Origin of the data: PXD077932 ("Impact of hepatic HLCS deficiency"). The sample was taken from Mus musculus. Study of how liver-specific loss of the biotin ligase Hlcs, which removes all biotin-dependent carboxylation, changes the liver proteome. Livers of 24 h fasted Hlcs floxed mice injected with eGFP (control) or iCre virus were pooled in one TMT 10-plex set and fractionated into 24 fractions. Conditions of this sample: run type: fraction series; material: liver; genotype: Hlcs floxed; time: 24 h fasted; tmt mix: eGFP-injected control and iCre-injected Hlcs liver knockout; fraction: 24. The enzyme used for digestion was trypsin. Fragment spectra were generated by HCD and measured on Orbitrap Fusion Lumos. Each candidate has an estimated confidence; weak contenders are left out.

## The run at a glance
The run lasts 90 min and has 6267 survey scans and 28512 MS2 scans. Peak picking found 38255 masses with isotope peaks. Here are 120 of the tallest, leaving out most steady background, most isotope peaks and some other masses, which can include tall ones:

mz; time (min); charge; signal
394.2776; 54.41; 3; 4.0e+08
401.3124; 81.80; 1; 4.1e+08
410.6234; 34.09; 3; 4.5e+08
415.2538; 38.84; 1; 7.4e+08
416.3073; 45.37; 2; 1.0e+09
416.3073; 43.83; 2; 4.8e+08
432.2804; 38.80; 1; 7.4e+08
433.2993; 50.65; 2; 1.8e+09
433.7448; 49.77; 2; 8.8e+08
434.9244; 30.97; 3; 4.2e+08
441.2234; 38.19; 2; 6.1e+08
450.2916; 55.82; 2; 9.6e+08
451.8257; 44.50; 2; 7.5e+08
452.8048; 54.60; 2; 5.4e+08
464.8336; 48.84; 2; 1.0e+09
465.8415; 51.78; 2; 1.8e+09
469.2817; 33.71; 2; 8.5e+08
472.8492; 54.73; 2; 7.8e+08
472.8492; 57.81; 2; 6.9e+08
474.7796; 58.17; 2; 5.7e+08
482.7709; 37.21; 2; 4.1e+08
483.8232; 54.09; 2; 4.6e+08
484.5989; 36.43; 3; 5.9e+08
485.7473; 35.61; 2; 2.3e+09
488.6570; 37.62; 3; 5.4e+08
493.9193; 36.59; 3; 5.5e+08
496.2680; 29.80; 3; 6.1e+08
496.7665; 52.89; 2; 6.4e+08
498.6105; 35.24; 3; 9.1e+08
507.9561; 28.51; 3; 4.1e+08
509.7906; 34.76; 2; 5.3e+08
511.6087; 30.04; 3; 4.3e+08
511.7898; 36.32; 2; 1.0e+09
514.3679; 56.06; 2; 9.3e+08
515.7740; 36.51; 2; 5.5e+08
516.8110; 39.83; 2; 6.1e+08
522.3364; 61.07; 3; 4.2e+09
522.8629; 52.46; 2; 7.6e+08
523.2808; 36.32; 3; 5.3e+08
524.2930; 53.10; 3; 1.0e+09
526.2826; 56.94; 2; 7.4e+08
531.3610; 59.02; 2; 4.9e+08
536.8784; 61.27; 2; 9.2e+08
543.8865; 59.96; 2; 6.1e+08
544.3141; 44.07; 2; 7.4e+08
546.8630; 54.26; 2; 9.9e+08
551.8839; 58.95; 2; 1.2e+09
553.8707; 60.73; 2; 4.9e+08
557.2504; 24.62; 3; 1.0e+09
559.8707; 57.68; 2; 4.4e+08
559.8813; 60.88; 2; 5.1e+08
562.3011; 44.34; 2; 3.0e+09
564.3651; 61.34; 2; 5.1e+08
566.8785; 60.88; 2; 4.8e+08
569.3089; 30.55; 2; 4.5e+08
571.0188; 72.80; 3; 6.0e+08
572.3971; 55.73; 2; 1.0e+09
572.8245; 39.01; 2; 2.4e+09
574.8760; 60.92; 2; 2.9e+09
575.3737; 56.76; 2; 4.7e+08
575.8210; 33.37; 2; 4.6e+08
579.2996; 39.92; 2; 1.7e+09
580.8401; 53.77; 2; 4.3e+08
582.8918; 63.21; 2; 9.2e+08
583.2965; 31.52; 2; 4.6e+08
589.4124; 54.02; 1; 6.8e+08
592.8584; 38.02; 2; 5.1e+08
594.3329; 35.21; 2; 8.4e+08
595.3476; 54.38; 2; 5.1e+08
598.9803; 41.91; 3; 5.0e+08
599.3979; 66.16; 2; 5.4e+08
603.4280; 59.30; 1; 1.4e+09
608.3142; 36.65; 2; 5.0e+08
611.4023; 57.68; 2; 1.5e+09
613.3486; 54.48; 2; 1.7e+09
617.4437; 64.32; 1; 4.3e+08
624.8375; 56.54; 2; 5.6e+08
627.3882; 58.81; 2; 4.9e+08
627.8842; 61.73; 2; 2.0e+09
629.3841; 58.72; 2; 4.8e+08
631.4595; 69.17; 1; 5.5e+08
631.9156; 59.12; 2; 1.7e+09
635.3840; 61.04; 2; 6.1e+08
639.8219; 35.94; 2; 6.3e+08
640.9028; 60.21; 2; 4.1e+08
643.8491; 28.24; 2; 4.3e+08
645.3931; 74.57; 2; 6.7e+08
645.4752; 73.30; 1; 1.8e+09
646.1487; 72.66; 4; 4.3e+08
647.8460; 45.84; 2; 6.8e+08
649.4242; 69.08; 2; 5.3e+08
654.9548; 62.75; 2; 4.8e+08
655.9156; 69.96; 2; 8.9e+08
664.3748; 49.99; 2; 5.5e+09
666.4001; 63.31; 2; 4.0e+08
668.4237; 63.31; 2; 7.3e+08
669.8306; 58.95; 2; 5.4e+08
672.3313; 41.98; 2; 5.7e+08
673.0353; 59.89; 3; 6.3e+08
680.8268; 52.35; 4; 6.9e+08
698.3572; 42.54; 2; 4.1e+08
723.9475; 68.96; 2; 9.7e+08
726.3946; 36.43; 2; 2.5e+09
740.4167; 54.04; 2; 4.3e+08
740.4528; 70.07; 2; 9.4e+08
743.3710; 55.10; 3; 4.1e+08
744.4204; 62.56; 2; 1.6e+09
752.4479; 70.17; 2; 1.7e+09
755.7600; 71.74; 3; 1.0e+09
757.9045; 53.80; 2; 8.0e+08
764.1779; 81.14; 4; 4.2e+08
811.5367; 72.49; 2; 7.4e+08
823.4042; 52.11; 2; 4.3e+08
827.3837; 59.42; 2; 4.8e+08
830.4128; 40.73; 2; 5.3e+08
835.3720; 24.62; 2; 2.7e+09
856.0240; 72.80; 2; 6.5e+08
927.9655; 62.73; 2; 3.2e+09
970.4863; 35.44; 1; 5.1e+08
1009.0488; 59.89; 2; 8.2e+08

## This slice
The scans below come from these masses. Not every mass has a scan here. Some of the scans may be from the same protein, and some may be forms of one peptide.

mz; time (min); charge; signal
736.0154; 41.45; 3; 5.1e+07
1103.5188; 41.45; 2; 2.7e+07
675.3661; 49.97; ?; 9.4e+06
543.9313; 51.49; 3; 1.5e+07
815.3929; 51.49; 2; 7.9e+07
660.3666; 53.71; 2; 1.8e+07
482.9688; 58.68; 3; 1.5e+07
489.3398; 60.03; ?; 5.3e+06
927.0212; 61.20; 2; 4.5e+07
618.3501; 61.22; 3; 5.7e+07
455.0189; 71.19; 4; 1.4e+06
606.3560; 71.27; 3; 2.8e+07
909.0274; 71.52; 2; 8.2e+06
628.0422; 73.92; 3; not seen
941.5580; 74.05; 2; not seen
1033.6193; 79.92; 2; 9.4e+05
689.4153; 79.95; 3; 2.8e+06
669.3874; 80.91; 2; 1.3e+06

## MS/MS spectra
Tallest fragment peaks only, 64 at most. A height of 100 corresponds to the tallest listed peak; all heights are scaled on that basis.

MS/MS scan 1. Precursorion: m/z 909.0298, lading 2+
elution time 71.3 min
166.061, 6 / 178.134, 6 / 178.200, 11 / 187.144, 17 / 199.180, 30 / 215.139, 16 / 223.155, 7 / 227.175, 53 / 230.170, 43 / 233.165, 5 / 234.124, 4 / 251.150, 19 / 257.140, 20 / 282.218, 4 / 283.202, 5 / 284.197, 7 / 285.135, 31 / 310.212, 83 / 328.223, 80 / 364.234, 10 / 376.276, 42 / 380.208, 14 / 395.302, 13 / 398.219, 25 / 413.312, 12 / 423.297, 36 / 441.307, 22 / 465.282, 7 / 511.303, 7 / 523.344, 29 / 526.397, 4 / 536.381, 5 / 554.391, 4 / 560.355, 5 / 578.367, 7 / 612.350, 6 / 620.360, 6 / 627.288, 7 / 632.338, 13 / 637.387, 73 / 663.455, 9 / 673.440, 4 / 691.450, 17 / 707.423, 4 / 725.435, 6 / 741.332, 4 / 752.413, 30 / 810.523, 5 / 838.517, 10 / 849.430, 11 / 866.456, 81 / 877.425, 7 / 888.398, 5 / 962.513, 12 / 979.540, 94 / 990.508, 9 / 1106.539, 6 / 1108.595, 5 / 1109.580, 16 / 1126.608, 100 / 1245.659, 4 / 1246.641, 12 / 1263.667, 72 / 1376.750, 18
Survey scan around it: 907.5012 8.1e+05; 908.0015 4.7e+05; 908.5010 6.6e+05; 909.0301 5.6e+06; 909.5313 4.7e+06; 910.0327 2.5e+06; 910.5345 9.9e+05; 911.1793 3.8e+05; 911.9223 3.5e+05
Identified fragments: 376.276 (y1) | 523.344 (y2) | 637.387 (y3) | 752.413 (y4) | 866.456 (y5) | 979.540 (y6) | 1126.608 (y7) | 1263.667 (y8) | 632.338 (y8^2+) | 1376.750 (y9) | 227.175 (b2) | 328.223 (b3) | 441.307 (b4) | 554.391 (b5) | 691.450 (b6) | 838.517 (b7) | 620.360 (y3-NH3) | 849.430 (y5-NH3) | 962.513 (y6-NH3) | 1108.595 (y7-H2O) | 1109.580 (y7-NH3) | 1245.659 (y8-H2O) | 1246.641 (y8-NH3) | 310.212 (b3-H2O) | 423.297 (b4-H2O) | 536.381 (b5-H2O) | 673.440 (b6-H2O) | 199.180 (a2) | 413.312 (a4) | 526.397 (a5) | 663.455 (a6) | 810.523 (a7) | 187.144 (LT-CO internal) | 215.139 (LT internal) | 223.155 (IH-CO internal) | 251.150 (IH internal) | 257.140 (HF-CO internal) | 285.135 (HF internal) | 364.234 (IIH internal) | 398.219 (IHF internal) | 465.282 (TIIH internal) | 511.303 (IIHF internal) | 230.170 (cleaved tag)
Sequence: LLTIIHFINDNFK(tmt)
Assignment confidence: confident
Protein: Cytochrome P450 2F2 (Cyp2f2, P33267)

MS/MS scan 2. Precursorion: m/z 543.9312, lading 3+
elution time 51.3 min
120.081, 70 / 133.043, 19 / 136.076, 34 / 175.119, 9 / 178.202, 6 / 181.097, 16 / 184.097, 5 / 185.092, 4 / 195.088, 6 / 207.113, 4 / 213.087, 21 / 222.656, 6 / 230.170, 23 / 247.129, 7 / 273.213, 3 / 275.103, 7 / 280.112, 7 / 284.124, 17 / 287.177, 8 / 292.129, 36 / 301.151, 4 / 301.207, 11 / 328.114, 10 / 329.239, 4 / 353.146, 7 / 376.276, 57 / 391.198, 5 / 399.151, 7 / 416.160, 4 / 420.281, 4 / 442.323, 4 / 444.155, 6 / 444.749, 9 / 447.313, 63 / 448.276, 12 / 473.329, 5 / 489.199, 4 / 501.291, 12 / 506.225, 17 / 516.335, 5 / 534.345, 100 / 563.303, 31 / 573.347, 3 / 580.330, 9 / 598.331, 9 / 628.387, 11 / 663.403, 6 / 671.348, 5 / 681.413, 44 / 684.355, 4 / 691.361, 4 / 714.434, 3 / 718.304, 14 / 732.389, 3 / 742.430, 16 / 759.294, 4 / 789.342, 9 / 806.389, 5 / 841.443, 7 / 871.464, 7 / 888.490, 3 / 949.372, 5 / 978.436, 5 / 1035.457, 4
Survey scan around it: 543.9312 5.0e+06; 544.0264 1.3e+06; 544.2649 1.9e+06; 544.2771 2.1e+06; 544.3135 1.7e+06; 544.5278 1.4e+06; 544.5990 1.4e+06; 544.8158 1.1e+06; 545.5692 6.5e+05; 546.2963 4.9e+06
Identified fragments: 376.276 (y1) | 447.313 (y2) | 534.345 (y3) | 681.413 (y4) | 841.443 (y5) | 292.129 (b2) | 391.198 (b3) | 506.225 (b4) | 718.304 (b6) | 789.342 (b7) | 949.372 (b8) | 516.335 (y3-H2O) | 663.403 (y4-H2O) | 275.103 (b2-NH3) | 489.199 (b4-NH3) | 185.092 (DP-CO internal) | 213.087 (DP internal) | 284.124 (PDA internal) | 328.114 (DPD internal) | 399.151 (DPDA internal) | 444.155 (PDAC(cam) internal) | 120.081 (imm(F)) | 133.043 (imm(C(cam))) | 136.076 (imm(Y)) | 230.170 (cleaved tag)
Sequence: YQVDPDAC(cam)FSAK(tmt)
Assignment confidence: confident
Protein: Non-selective voltage-gated ion channel VDAC1 (Vdac1, Q60932)

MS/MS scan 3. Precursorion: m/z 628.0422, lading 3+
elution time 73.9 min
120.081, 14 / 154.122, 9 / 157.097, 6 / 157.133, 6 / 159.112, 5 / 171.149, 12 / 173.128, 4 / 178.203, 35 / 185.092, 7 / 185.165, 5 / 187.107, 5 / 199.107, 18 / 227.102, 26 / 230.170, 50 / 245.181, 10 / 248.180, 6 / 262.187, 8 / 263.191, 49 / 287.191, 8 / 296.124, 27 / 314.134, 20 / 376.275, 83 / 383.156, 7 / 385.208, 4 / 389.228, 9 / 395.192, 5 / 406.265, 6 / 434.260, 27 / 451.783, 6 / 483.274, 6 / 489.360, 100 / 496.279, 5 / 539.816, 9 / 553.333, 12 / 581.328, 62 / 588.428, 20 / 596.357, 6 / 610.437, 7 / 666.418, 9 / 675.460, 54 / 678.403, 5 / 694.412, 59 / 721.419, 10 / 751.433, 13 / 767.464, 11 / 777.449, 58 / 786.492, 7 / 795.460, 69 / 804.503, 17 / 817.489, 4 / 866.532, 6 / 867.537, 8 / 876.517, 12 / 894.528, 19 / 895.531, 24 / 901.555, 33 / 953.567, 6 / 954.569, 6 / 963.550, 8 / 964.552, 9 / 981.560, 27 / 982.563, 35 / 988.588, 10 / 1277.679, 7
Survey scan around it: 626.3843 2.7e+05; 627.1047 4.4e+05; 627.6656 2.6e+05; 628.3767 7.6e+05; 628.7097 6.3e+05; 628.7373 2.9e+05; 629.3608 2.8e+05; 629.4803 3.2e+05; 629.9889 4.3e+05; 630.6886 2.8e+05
Identified fragments: 376.275 (y1) | 489.360 (y2) | 245.181 (y2^2+) | 588.428 (y3) | 675.460 (y4) | 804.503 (y5) | 901.555 (y6) | 988.588 (y7) | 287.191 (b1) | 434.260 (b2) | 581.328 (b3) | 694.412 (b4) | 795.460 (b5) | 894.528 (b6) | 981.560 (b7) | 786.492 (y5-H2O) | 777.449 (b5-H2O) | 876.517 (b6-H2O) | 963.550 (b7-H2O) | 406.265 (a2) | 553.333 (a3) | 666.418 (a4) | 767.464 (a5) | 866.532 (a6) | 953.567 (a7) | 157.097 (SP-CO internal) | 159.112 (VS-CO internal) | 185.092 (SP internal) | 187.107 (VS internal) | 199.107 (PE-CO internal) | 227.102 (PE internal) | 296.124 (SPE-H2O internal) | 314.134 (SPE internal) | 385.208 (TVSP internal) | 120.081 (imm(F)) | 230.170 (cleaved tag) | 954.569 (a7 isotope) | 964.552 (b7-H2O isotope)
Sequence: (tmt)-GFFLTVSPESVLK(tmt)
Assignment confidence: confident
Protein: Adenosine kinase (Adk, P55264)

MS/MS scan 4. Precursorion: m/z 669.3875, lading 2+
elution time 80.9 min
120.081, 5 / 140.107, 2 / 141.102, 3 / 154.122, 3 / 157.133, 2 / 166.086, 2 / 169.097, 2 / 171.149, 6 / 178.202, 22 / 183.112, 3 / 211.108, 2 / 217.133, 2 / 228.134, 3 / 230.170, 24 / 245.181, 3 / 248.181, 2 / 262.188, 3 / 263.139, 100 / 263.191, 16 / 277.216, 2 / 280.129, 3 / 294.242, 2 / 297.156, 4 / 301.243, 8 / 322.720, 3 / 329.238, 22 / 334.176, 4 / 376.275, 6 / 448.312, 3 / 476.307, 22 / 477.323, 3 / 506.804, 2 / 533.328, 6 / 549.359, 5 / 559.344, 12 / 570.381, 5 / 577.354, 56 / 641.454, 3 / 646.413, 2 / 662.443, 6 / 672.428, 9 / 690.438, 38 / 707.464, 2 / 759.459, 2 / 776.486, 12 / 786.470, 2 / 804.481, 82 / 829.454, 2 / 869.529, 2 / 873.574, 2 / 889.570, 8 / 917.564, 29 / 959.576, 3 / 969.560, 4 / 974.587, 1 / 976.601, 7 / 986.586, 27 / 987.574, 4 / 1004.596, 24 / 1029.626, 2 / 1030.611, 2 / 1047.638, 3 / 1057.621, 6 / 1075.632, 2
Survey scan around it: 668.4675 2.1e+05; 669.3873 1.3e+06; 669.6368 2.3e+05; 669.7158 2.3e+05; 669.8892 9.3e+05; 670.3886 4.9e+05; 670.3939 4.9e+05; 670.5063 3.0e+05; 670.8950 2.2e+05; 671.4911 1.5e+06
Identified fragments: 166.086 (y1) | 263.139 (y2) | 334.176 (y3) | 329.238 (b1) | 476.307 (b2) | 577.354 (b3) | 690.438 (b4) | 804.481 (b5) | 917.564 (b6) | 1004.596 (b7) | 1075.632 (b8) | 559.344 (b3-H2O) | 672.428 (b4-H2O) | 786.470 (b5-H2O) | 986.586 (b7-H2O) | 987.574 (b7-NH3) | 1057.621 (b8-H2O) | 301.243 (a1) | 448.312 (a2) | 549.359 (a3) | 662.443 (a4) | 776.486 (a5) | 889.570 (a6) | 976.601 (a7) | 1047.638 (a8) | 141.102 (AP-CO internal) | 169.097 (AP internal) | 228.134 (LN internal) | 120.081 (imm(F)) | 230.170 (cleaved tag)
Sequence: (tmt)-VFTLNLSAPF
Assignment confidence: confident
Protein: Adenosine kinase (Adk, P55264)

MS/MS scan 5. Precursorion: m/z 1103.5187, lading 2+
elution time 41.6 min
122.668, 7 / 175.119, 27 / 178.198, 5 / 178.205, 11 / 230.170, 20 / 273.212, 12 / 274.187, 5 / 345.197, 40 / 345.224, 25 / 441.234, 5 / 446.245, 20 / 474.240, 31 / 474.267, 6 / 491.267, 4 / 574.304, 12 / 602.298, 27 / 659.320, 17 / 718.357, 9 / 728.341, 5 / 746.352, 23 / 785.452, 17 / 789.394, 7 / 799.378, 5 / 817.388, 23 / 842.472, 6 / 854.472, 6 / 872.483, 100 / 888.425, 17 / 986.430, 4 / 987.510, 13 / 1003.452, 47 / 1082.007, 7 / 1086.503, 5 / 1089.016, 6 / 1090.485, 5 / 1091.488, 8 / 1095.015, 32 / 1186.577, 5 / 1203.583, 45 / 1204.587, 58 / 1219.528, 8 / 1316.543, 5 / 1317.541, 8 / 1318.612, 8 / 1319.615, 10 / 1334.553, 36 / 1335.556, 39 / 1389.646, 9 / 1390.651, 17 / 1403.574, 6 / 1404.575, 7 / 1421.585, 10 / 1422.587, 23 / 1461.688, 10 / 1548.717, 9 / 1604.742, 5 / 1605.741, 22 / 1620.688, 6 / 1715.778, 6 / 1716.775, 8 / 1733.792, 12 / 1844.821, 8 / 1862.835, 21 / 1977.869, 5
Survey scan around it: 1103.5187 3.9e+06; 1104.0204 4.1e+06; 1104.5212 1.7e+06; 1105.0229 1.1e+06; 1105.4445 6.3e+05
Identified fragments: 175.119 (y1) | 274.187 (y2) | 345.224 (y3) | 474.267 (y4) | 785.452 (y7) | 872.483 (y8) | 987.510 (y9) | 1203.583 (y11) | 1318.612 (y12) | 1389.646 (y13) | 1604.742 (y16) | 345.197 (b1) | 474.240 (b2) | 602.298 (b3) | 659.320 (b4) | 746.352 (b5) | 817.388 (b6) | 888.425 (b7) | 1003.452 (b8) | 1090.485 (b9) | 1219.528 (b10) | 1334.553 (b11) | 1421.585 (b12) | 854.472 (y8-H2O) | 728.341 (b5-H2O) | 799.378 (b6-H2O) | 986.430 (b8-NH3) | 1316.543 (b11-H2O) | 1403.574 (b12-H2O) | 446.245 (a2) | 574.304 (a3) | 718.357 (a5) | 789.394 (a6) | 1095.015 (parent-NH3^2+) | 441.234 (PTIE internal) | 230.170 (cleaved tag) | 1204.587 (y11 isotope) | 1317.541 (b11-H2O isotope) | 1319.615 (y12 isotope) | 1335.556 (b11 isotope) | 1404.575 (b12-H2O isotope)
Sequence: (tmt)-DEQGSAADSEDSPTIEAVR
Assignment confidence: confident
Protein: Delta-aminolevulinic acid dehydratase (Alad, P10518)

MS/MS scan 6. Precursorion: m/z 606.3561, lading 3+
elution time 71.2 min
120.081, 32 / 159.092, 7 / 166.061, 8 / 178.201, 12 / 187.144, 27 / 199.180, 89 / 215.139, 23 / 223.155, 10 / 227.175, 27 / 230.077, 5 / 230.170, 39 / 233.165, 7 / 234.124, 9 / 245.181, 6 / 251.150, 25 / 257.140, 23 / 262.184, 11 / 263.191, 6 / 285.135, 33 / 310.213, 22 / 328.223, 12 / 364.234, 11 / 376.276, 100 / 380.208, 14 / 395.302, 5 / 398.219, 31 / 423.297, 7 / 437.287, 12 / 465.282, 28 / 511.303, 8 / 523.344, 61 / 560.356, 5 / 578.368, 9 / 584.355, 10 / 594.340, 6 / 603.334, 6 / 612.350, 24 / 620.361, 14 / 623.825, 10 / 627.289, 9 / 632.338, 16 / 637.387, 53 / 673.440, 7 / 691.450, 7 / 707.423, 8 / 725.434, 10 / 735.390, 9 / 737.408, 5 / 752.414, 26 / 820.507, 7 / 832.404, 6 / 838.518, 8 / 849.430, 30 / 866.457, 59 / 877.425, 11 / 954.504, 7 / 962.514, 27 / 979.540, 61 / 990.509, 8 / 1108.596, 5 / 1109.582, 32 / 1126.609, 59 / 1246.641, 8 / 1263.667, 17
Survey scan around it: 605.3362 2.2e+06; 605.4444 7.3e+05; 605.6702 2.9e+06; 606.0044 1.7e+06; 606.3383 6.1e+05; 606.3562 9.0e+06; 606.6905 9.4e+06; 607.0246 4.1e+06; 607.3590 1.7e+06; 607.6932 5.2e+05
Same neutral mass as scan 1, in a different charge state and at about the same time. Shared peaks include scan 1's y2, y3, y4, y5, y6, y7, y8 and y8^2+.
Identified fragments: 376.276 (y1) | 523.344 (y2) | 637.387 (y3) | 752.414 (y4) | 866.457 (y5) | 979.540 (y6) | 1126.609 (y7) | 1263.667 (y8) | 632.338 (y8^2+) | 227.175 (b2) | 328.223 (b3) | 691.450 (b6) | 838.518 (b7) | 620.361 (y3-NH3) | 735.390 (y4-NH3) | 849.430 (y5-NH3) | 962.514 (y6-NH3) | 1108.596 (y7-H2O) | 1109.582 (y7-NH3) | 1246.641 (y8-NH3) | 623.825 (y8-NH3^2+) | 310.213 (b3-H2O) | 423.297 (b4-H2O) | 673.440 (b6-H2O) | 820.507 (b7-H2O) | 199.180 (a2) | 187.144 (LT-CO internal) | 215.139 (LT internal) | 223.155 (IH-CO internal) | 230.077 (ND internal) | 251.150 (IH internal) | 257.140 (HF-CO internal) | 285.135 (HF internal) | 364.234 (IIH internal) | 398.219 (IHF internal) | 465.282 (TIIH internal) | 511.303 (IIHF internal) | 120.081 (imm(F)) | 230.170 (cleaved tag)
Sequence: LLTIIHFINDNFK(tmt)
Assignment confidence: confident
Protein: Cytochrome P450 2F2 (Cyp2f2, P33267)

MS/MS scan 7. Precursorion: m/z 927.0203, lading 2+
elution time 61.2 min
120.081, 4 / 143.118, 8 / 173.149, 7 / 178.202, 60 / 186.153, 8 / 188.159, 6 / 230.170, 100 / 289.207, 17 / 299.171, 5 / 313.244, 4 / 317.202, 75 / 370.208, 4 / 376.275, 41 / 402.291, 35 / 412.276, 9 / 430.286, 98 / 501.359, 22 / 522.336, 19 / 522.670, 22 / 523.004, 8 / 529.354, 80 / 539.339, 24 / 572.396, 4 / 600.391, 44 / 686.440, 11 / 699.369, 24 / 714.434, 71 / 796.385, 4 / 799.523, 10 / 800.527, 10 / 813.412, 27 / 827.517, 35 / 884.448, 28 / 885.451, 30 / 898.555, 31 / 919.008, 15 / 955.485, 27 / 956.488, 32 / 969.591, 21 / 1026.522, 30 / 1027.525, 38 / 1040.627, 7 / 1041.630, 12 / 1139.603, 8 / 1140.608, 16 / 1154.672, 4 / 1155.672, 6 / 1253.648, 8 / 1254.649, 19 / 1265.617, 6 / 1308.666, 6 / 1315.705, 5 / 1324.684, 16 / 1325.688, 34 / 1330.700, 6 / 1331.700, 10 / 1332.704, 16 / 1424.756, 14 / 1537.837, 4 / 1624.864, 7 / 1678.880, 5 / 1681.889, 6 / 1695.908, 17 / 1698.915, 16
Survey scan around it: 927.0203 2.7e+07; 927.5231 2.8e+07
Identified fragments: 376.275 (y1) | 539.339 (y2) | 699.369 (y3) | 813.412 (y4) | 884.448 (y5) | 955.485 (y6) | 1026.522 (y7) | 1139.603 (y8) | 1253.648 (y9) | 1324.684 (y10) | 317.202 (b1) | 430.286 (b2) | 529.354 (b3) | 600.391 (b4) | 714.434 (b5) | 827.517 (b6) | 898.555 (b7) | 969.591 (b8) | 1040.627 (b9) | 1154.672 (b10) | 796.385 (y4-NH3) | 412.276 (b2-H2O) | 289.207 (a1) | 402.291 (a2) | 501.359 (a3) | 572.396 (a4) | 686.440 (a5) | 799.523 (a6) | 299.171 (ANL internal) | 370.208 (ANLA internal) | 230.170 (cleaved tag) | 800.527 (a6 isotope) | 885.451 (y5 isotope) | 956.488 (y6 isotope) | 1027.525 (y7 isotope) | 1155.672 (b10 isotope)
Sequence: (tmt)-SLVANLAAANC(cam)YK(tmt)
Assignment confidence: confident
Protein: Adenosine kinase (Adk, P55264)

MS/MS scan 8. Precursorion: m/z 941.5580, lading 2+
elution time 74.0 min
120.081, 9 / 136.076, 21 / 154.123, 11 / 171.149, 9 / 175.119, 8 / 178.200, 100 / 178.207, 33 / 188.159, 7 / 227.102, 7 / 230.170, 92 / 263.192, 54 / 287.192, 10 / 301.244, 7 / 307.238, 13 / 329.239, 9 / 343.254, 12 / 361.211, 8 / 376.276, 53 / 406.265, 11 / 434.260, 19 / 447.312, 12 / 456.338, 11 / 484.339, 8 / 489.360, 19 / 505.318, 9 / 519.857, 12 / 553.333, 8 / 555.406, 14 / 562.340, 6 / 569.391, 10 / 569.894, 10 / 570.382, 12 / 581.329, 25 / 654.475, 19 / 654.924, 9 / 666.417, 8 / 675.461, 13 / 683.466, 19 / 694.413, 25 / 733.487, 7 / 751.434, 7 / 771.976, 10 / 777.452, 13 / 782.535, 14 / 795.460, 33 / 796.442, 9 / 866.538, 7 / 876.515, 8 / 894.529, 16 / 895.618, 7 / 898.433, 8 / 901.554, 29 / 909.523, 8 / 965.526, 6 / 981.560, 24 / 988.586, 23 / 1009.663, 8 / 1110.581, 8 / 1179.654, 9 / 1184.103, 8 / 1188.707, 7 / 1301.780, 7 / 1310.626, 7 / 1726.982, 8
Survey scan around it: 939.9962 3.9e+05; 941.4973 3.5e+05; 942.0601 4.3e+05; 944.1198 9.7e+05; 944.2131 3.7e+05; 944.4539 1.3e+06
Same neutral mass as scan 3, in a different charge state and at about the same time. Shared peaks include that scan's b5, b6, b7, y1, y2, y4, y6 and y7.
Identified fragments: 376.276 (y1) | 489.360 (y2) | 675.461 (y4) | 901.554 (y6) | 988.586 (y7) | 1188.707 (y9) | 1301.780 (y10) | 287.192 (b1) | 434.260 (b2) | 581.329 (b3) | 694.413 (b4) | 795.460 (b5) | 894.529 (b6) | 981.560 (b7) | 777.452 (b5-H2O) | 876.515 (b6-H2O) | 406.265 (a2) | 553.333 (a3) | 666.417 (a4) | 866.538 (a6) | 120.081 (imm(F)) | 230.170 (cleaved tag)
Sequence: (tmt)-GFFLTVSPESVLK(tmt)
Assignment confidence: confident
Protein: Adenosine kinase (Adk, P55264)

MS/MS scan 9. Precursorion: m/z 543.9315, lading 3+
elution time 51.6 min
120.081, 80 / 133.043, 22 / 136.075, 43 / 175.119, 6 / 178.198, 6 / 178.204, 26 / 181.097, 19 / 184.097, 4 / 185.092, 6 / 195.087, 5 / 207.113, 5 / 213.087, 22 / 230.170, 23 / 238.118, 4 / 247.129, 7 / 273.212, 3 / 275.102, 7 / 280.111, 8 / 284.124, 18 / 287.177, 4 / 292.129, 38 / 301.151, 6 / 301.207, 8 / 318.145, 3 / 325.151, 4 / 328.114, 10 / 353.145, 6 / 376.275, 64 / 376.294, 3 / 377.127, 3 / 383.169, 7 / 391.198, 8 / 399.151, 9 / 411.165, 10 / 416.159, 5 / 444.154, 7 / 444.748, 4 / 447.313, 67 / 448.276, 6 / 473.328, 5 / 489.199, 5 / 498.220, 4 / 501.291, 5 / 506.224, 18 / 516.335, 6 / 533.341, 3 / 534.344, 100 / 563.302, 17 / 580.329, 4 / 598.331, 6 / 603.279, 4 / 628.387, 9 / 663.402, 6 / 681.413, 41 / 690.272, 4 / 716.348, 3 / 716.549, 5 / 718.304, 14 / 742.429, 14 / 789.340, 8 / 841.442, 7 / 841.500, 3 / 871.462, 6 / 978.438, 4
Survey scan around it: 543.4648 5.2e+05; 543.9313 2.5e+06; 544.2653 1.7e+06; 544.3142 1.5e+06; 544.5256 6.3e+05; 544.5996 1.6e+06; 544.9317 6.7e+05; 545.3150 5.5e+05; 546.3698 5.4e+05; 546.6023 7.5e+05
Same precursor as scan 2 and at about the same time. Shared peaks include scan 2's b4, b6, b7, y1, y2, y3, y4 and y5.
Identified fragments: 376.275 (y1) | 447.313 (y2) | 534.344 (y3) | 681.413 (y4) | 841.442 (y5) | 292.129 (b2) | 391.198 (b3) | 506.224 (b4) | 603.279 (b5) | 718.304 (b6) | 789.340 (b7) | 516.335 (y3-H2O) | 663.402 (y4-H2O) | 275.102 (b2-NH3) | 489.199 (b4-NH3) | 185.092 (DP-CO internal) | 213.087 (DP internal) | 284.124 (PDA internal) | 328.114 (DPD internal) | 399.151 (DPDA internal) | 444.154 (PDAC(cam) internal) | 120.081 (imm(F)) | 133.043 (imm(C(cam))) | 136.075 (imm(Y)) | 230.170 (cleaved tag)
Sequence: YQVDPDAC(cam)FSAK(tmt)
Assignment confidence: confident
Protein: Non-selective voltage-gated ion channel VDAC1 (Vdac1, Q60932)

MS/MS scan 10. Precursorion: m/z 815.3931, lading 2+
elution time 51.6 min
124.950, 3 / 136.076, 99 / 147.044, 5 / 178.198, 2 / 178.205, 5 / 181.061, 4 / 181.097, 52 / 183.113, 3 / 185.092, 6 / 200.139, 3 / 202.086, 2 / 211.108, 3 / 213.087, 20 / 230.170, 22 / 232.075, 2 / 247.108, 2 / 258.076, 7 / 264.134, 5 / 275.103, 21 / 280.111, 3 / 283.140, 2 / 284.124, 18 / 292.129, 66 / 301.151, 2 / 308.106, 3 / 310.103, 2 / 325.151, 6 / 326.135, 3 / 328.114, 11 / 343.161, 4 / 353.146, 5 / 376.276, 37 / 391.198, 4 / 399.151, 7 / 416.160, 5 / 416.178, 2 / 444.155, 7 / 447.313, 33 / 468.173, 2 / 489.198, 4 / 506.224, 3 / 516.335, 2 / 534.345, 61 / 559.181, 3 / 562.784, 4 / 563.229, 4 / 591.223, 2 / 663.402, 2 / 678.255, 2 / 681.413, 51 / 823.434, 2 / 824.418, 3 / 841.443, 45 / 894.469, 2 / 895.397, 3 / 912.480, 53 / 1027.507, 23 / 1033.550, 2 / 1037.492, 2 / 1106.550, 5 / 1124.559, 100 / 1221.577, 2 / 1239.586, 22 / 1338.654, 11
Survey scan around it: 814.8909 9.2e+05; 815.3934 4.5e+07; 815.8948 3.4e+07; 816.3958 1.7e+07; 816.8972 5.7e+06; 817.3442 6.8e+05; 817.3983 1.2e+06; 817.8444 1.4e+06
The same neutral mass as scan 2, at another charge and at about the same time. Shared peaks include scan 2's b2, b3, b4, y1, y2, y3, y4 and y5.
Identified fragments: 376.276 (y1) | 447.313 (y2) | 534.345 (y3) | 681.413 (y4) | 841.443 (y5) | 912.480 (y6) | 1027.507 (y7) | 1124.559 (y8) | 562.784 (y8^2+) | 1239.586 (y9) | 1338.654 (y10) | 292.129 (b2) | 391.198 (b3) | 506.224 (b4) | 516.335 (y3-H2O) | 663.402 (y4-H2O) | 823.434 (y5-H2O) | 824.418 (y5-NH3) | 894.469 (y6-H2O) | 1106.550 (y8-H2O) | 1221.577 (y9-H2O) | 275.103 (b2-NH3) | 489.198 (b4-NH3) | 264.134 (a2) | 185.092 (DP-CO internal) | 213.087 (DP internal) | 232.075 (AC(cam) internal) | 280.111 (C(cam)F-CO internal) | 284.124 (PDA internal) | 308.106 (C(cam)F internal) | 328.114 (DPD internal) | 343.161 (QVD internal) | 399.151 (DPDA internal) | 444.155 (PDAC(cam) internal) | 591.223 (PDAC(cam)F internal) | 678.255 (PDAC(cam)FS internal) | 136.076 (imm(Y)) | 230.170 (cleaved tag)
Sequence: YQVDPDAC(cam)FSAK(tmt)
Assignment confidence: confident
Protein: Non-selective voltage-gated ion channel VDAC1 (Vdac1, Q60932)

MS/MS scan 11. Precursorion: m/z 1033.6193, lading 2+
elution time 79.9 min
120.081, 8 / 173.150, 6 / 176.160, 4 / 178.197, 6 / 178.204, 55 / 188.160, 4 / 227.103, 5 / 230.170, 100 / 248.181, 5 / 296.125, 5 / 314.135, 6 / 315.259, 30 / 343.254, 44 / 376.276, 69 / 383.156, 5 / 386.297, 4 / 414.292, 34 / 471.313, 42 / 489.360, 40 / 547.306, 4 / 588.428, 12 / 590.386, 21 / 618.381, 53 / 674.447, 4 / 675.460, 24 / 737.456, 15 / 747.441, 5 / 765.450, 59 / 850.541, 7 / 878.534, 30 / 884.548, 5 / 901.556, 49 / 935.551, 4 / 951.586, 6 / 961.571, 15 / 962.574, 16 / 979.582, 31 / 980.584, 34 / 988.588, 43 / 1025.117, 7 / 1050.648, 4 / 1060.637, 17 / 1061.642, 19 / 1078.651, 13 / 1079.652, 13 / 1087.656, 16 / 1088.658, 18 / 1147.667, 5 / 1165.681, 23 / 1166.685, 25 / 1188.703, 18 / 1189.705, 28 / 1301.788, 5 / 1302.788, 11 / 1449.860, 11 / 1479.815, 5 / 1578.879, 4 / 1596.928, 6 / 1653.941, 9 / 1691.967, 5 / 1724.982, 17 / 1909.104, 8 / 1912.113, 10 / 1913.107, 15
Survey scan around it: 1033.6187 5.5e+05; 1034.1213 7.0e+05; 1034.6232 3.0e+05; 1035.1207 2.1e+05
Compared with scan 3, this peptide measures about 184.12 Da heavier. Recurring here: that scan's y1, y2, y3, y4, y6 and y7. Moved by the same mass: scan 3's b1 to 471.313 (b3 here), b2 to 618.381 (b4 here), b3 to 765.450 (b5 here), b4 to 878.534 (b6 here), b5 to 979.582 (b7 here).
Identified fragments: 376.276 (y1) | 489.360 (y2) | 588.428 (y3) | 675.460 (y4) | 901.556 (y6) | 988.588 (y7) | 1087.656 (y8) | 1188.703 (y9) | 1301.788 (y10) | 343.254 (b1) | 414.292 (b2) | 471.313 (b3) | 618.381 (b4) | 765.450 (b5) | 878.534 (b6) | 979.582 (b7) | 1078.651 (b8) | 1165.681 (b9) | 747.441 (b5-H2O) | 961.571 (b7-H2O) | 1060.637 (b8-H2O) | 1147.667 (b9-H2O) | 315.259 (a1) | 386.297 (a2) | 590.386 (a4) | 737.456 (a5) | 850.541 (a6) | 951.586 (a7) | 1050.648 (a8) | 227.103 (PE internal) | 296.125 (SPE-H2O internal) | 314.135 (SPE internal) | 120.081 (imm(F)) | 230.170 (cleaved tag) | 962.574 (b7-H2O isotope) | 980.584 (b7 isotope) | 1061.642 (b8-H2O isotope) | 1079.652 (b8 isotope) | 1088.658 (y8 isotope) | 1166.685 (b9 isotope)
Sequence: (tmt)-IAGFFLTVSPESVLK(tmt)
Assignment confidence: confident
Protein: Adenosine kinase (Adk, P55264)

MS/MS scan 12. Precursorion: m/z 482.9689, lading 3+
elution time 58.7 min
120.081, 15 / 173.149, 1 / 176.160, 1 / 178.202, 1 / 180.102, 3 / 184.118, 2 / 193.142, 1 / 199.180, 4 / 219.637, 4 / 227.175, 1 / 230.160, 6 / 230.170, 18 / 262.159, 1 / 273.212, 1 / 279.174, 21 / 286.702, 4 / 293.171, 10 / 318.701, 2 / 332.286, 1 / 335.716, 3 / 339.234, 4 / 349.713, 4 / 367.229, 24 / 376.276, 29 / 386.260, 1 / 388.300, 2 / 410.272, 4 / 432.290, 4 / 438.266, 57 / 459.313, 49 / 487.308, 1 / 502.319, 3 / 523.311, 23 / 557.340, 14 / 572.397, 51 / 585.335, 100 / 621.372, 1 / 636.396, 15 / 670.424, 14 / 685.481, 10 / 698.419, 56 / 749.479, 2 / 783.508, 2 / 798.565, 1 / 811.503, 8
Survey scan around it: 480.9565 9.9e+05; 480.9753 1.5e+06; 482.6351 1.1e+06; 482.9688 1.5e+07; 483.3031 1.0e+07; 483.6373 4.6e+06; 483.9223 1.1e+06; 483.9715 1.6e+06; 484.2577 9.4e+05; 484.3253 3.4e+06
Identified fragments: 376.276 (y1) | 523.311 (y2) | 262.159 (y2^2+) | 636.396 (y3) | 318.701 (y3^2+) | 749.479 (y4) | 367.229 (b1) | 184.118 (b1^2+) | 438.266 (b2) | 219.637 (b2^2+) | 585.335 (b3) | 293.171 (b3^2+) | 698.419 (b4) | 349.713 (b4^2+) | 811.503 (b5) | 459.313 (y2-CH4SO) | 230.160 (y2-CH4SO^2+) | 572.397 (y3-CH4SO) | 286.702 (y3-CH4SO^2+) | 685.481 (y4-CH4SO) | 798.565 (y5-CH4SO) | 339.234 (a1) | 410.272 (a2) | 557.340 (a3) | 670.424 (a4) | 783.508 (a5) | 199.180 (LI-CO internal) | 227.175 (LI internal) | 120.081 (imm(F)) | 230.170 (cleaved tag)
Sequence: (tmt)-HAFLILM(ox)K(tmt)
Assignment confidence: confident
Protein: Cytochrome P450 2F2 (Cyp2f2, P33267)

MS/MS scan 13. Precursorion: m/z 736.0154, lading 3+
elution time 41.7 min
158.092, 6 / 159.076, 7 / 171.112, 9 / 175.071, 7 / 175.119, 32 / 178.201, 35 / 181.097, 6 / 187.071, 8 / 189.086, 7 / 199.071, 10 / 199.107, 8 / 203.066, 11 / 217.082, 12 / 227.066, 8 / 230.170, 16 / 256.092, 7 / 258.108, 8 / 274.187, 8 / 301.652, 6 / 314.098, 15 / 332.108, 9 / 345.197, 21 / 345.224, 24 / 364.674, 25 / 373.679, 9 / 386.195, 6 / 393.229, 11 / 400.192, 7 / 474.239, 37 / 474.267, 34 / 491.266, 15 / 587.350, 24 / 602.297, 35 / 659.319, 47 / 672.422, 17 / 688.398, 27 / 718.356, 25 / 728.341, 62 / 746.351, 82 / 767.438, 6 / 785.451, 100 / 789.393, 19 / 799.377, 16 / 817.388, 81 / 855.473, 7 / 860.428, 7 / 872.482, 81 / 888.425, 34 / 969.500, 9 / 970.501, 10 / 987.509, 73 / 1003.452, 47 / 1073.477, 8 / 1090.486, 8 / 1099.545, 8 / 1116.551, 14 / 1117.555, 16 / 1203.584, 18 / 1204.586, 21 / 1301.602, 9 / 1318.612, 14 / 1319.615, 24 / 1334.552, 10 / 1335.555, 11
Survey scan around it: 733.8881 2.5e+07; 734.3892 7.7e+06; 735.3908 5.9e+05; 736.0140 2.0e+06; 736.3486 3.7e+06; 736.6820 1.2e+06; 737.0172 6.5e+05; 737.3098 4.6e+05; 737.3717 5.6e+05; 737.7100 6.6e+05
Same neutral mass as scan 5, at another charge and at about the same time. The peaks in common include scan 5's y2, y3, y4, y7, y8, y9, y11 and y12.
Identified fragments: 175.119 (y1) | 274.187 (y2) | 345.224 (y3) | 474.267 (y4) | 587.350 (y5) | 688.398 (y6) | 785.451 (y7) | 393.229 (y7^2+) | 872.482 (y8) | 987.509 (y9) | 1116.551 (y10) | 1203.584 (y11) | 1318.612 (y12) | 345.197 (b1) | 474.239 (b2) | 602.297 (b3) | 659.319 (b4) | 746.351 (b5) | 817.388 (b6) | 888.425 (b7) | 1003.452 (b8) | 1090.486 (b9) | 1334.552 (b11) | 158.092 (y1-NH3) | 767.438 (y7-H2O) | 969.500 (y9-H2O) | 728.341 (b5-H2O) | 799.377 (b6-H2O) | 718.356 (a5) | 789.393 (a6) | 860.428 (a7) | 159.076 (SA internal) | 171.112 (AV internal) | 175.071 (DS-CO internal) | 181.097 (PT-H2O internal) | 187.071 (AD internal) | 189.086 (SE-CO internal) | 199.071 (SE-H2O internal) | 199.107 (PT internal) | 203.066 (DS internal) | 217.082 (SE internal) | 258.108 (EQ internal) | 314.098 (DSE-H2O internal) | 332.108 (DSE internal) | 230.170 (cleaved tag) | 970.501 (y9-H2O isotope) | 1117.555 (y10 isotope) | 1204.586 (y11 isotope) | 1335.555 (b11 isotope)
Sequence: (tmt)-DEQGSAADSEDSPTIEAVR
Assignment confidence: confident
Protein: Delta-aminolevulinic acid dehydratase (Alad, P10518)

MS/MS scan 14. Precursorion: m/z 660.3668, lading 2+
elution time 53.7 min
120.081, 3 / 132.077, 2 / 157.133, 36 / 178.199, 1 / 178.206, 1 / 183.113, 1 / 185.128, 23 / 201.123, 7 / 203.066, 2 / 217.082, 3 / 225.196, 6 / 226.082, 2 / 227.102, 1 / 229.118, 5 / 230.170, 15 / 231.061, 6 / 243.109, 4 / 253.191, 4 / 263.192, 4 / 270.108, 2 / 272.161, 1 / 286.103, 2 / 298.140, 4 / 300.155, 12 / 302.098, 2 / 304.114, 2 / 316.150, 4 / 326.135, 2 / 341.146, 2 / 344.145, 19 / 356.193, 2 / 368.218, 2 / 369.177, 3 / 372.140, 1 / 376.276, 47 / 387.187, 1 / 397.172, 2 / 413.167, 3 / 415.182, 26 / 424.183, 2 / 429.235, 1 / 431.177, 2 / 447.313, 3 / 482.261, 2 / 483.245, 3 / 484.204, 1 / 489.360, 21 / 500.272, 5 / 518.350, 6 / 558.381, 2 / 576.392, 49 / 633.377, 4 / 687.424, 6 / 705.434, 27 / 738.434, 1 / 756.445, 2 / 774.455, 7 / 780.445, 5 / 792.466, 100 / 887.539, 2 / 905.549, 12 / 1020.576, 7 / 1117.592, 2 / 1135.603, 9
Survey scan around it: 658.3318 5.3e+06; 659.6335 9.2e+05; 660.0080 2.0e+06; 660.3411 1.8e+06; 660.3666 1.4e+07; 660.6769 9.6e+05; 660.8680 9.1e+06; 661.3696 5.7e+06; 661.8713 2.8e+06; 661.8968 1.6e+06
Identified fragments: 376.276 (y1) | 489.360 (y2) | 576.392 (y3) | 705.434 (y4) | 792.466 (y5) | 905.549 (y6) | 1020.576 (y7) | 1135.603 (y8) | 185.128 (b2) | 300.155 (b3) | 415.182 (b4) | 558.381 (y3-H2O) | 687.424 (y4-H2O) | 774.455 (y5-H2O) | 887.539 (y6-H2O) | 1117.592 (y8-H2O) | 397.172 (b4-H2O) | 157.133 (a2) | 272.161 (a3) | 387.187 (a4) | 183.113 (IS-H2O internal) | 201.123 (IS internal) | 203.066 (DD-CO internal) | 217.082 (SE internal) | 229.118 (LD internal) | 231.061 (DD internal) | 286.103 (SES-H2O internal) | 298.140 (DIS-H2O internal) | 304.114 (SES internal) | 316.150 (DIS internal) | 344.145 (LDD internal) | 431.177 (DDIS internal) | 230.170 (cleaved tag)
Sequence: ALDDISESIK(tmt)
Assignment confidence: confident
Protein: Oligoribonuclease, mitochondrial (Rexo2, Q9D8S4)

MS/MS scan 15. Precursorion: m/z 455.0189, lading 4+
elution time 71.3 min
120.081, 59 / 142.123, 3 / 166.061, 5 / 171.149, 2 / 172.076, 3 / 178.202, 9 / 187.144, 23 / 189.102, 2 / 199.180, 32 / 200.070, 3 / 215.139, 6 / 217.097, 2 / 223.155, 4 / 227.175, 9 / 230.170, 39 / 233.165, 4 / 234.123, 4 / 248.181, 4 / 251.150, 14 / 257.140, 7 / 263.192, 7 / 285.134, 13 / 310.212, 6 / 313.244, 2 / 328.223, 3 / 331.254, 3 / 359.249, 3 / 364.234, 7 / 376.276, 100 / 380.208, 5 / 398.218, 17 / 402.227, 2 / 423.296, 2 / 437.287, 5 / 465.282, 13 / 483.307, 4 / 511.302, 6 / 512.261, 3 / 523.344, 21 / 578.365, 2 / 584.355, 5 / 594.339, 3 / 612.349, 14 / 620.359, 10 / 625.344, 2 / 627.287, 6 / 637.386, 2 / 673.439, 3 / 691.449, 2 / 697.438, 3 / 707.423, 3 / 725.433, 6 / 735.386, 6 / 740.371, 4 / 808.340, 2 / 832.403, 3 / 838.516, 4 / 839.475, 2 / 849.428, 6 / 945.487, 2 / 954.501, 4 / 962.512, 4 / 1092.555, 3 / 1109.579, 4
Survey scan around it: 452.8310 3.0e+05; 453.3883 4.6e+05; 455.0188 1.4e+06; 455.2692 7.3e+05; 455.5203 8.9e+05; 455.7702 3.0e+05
The same neutral mass as scan 6, in a different charge state and at about the same time. Shared peaks include scan 6's b2, b3, b6, b7, y1, y2 and y3.
Identified fragments: 376.276 (y1) | 523.344 (y2) | 637.386 (y3) | 227.175 (b2) | 328.223 (b3) | 691.449 (b6) | 838.516 (b7) | 359.249 (y1-NH3) | 620.359 (y3-NH3) | 735.386 (y4-NH3) | 849.428 (y5-NH3) | 962.512 (y6-NH3) | 1109.579 (y7-NH3) | 310.212 (b3-H2O) | 423.296 (b4-H2O) | 673.439 (b6-H2O) | 199.180 (a2) | 187.144 (LT-CO internal) | 215.139 (LT internal) | 223.155 (IH-CO internal) | 251.150 (IH internal) | 257.140 (HF-CO internal) | 285.134 (HF internal) | 364.234 (IIH internal) | 398.218 (IHF internal) | 465.282 (TIIH internal) | 511.302 (IIHF internal) | 512.261 (HFIN internal) | 120.081 (imm(F)) | 230.170 (cleaved tag)
Sequence: LLTIIHFINDNFK(tmt)
Assignment confidence: confident
Protein: Cytochrome P450 2F2 (Cyp2f2, P33267)

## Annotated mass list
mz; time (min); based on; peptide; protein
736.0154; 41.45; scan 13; (tmt)-DEQGSAADSEDSPTIEAVR; Alad
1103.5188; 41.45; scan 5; (tmt)-DEQGSAADSEDSPTIEAVR; Alad
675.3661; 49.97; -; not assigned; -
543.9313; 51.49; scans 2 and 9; YQVDPDAC(cam)FSAK(tmt); Vdac1
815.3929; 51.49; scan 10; YQVDPDAC(cam)FSAK(tmt); Vdac1
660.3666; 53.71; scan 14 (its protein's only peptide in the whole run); ALDDISESIK(tmt); Rexo2 (rests on one peptide)
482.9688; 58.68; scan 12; (tmt)-HAFLILM(ox)K(tmt); Cyp2f2
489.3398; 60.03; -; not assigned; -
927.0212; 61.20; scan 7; (tmt)-SLVANLAAANC(cam)YK(tmt); Adk
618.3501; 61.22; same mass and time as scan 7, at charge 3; (tmt)-SLVANLAAANC(cam)YK(tmt); Adk
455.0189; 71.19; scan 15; LLTIIHFINDNFK(tmt); Cyp2f2
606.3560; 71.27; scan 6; LLTIIHFINDNFK(tmt); Cyp2f2
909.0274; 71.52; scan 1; LLTIIHFINDNFK(tmt); Cyp2f2
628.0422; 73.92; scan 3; (tmt)-GFFLTVSPESVLK(tmt); Adk
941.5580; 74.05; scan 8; (tmt)-GFFLTVSPESVLK(tmt); Adk
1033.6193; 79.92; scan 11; (tmt)-IAGFFLTVSPESVLK(tmt); Adk
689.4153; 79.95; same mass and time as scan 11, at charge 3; (tmt)-IAGFFLTVSPESVLK(tmt); Adk
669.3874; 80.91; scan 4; (tmt)-VFTLNLSAPF; Adk

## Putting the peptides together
- Scans 1, 6, 12 and 15: 2 peptides of Cytochrome P450 2F2 (Cyp2f2, P33267). These scans cover residues 195-207 and 309-316 of its 491 residues.
- Scans 3, 4, 7, 8 and 11: 4 peptides of Adenosine kinase (Adk, P55264). These scans cover residues 149-161, 183-197 and 208-217 of its 361 residues.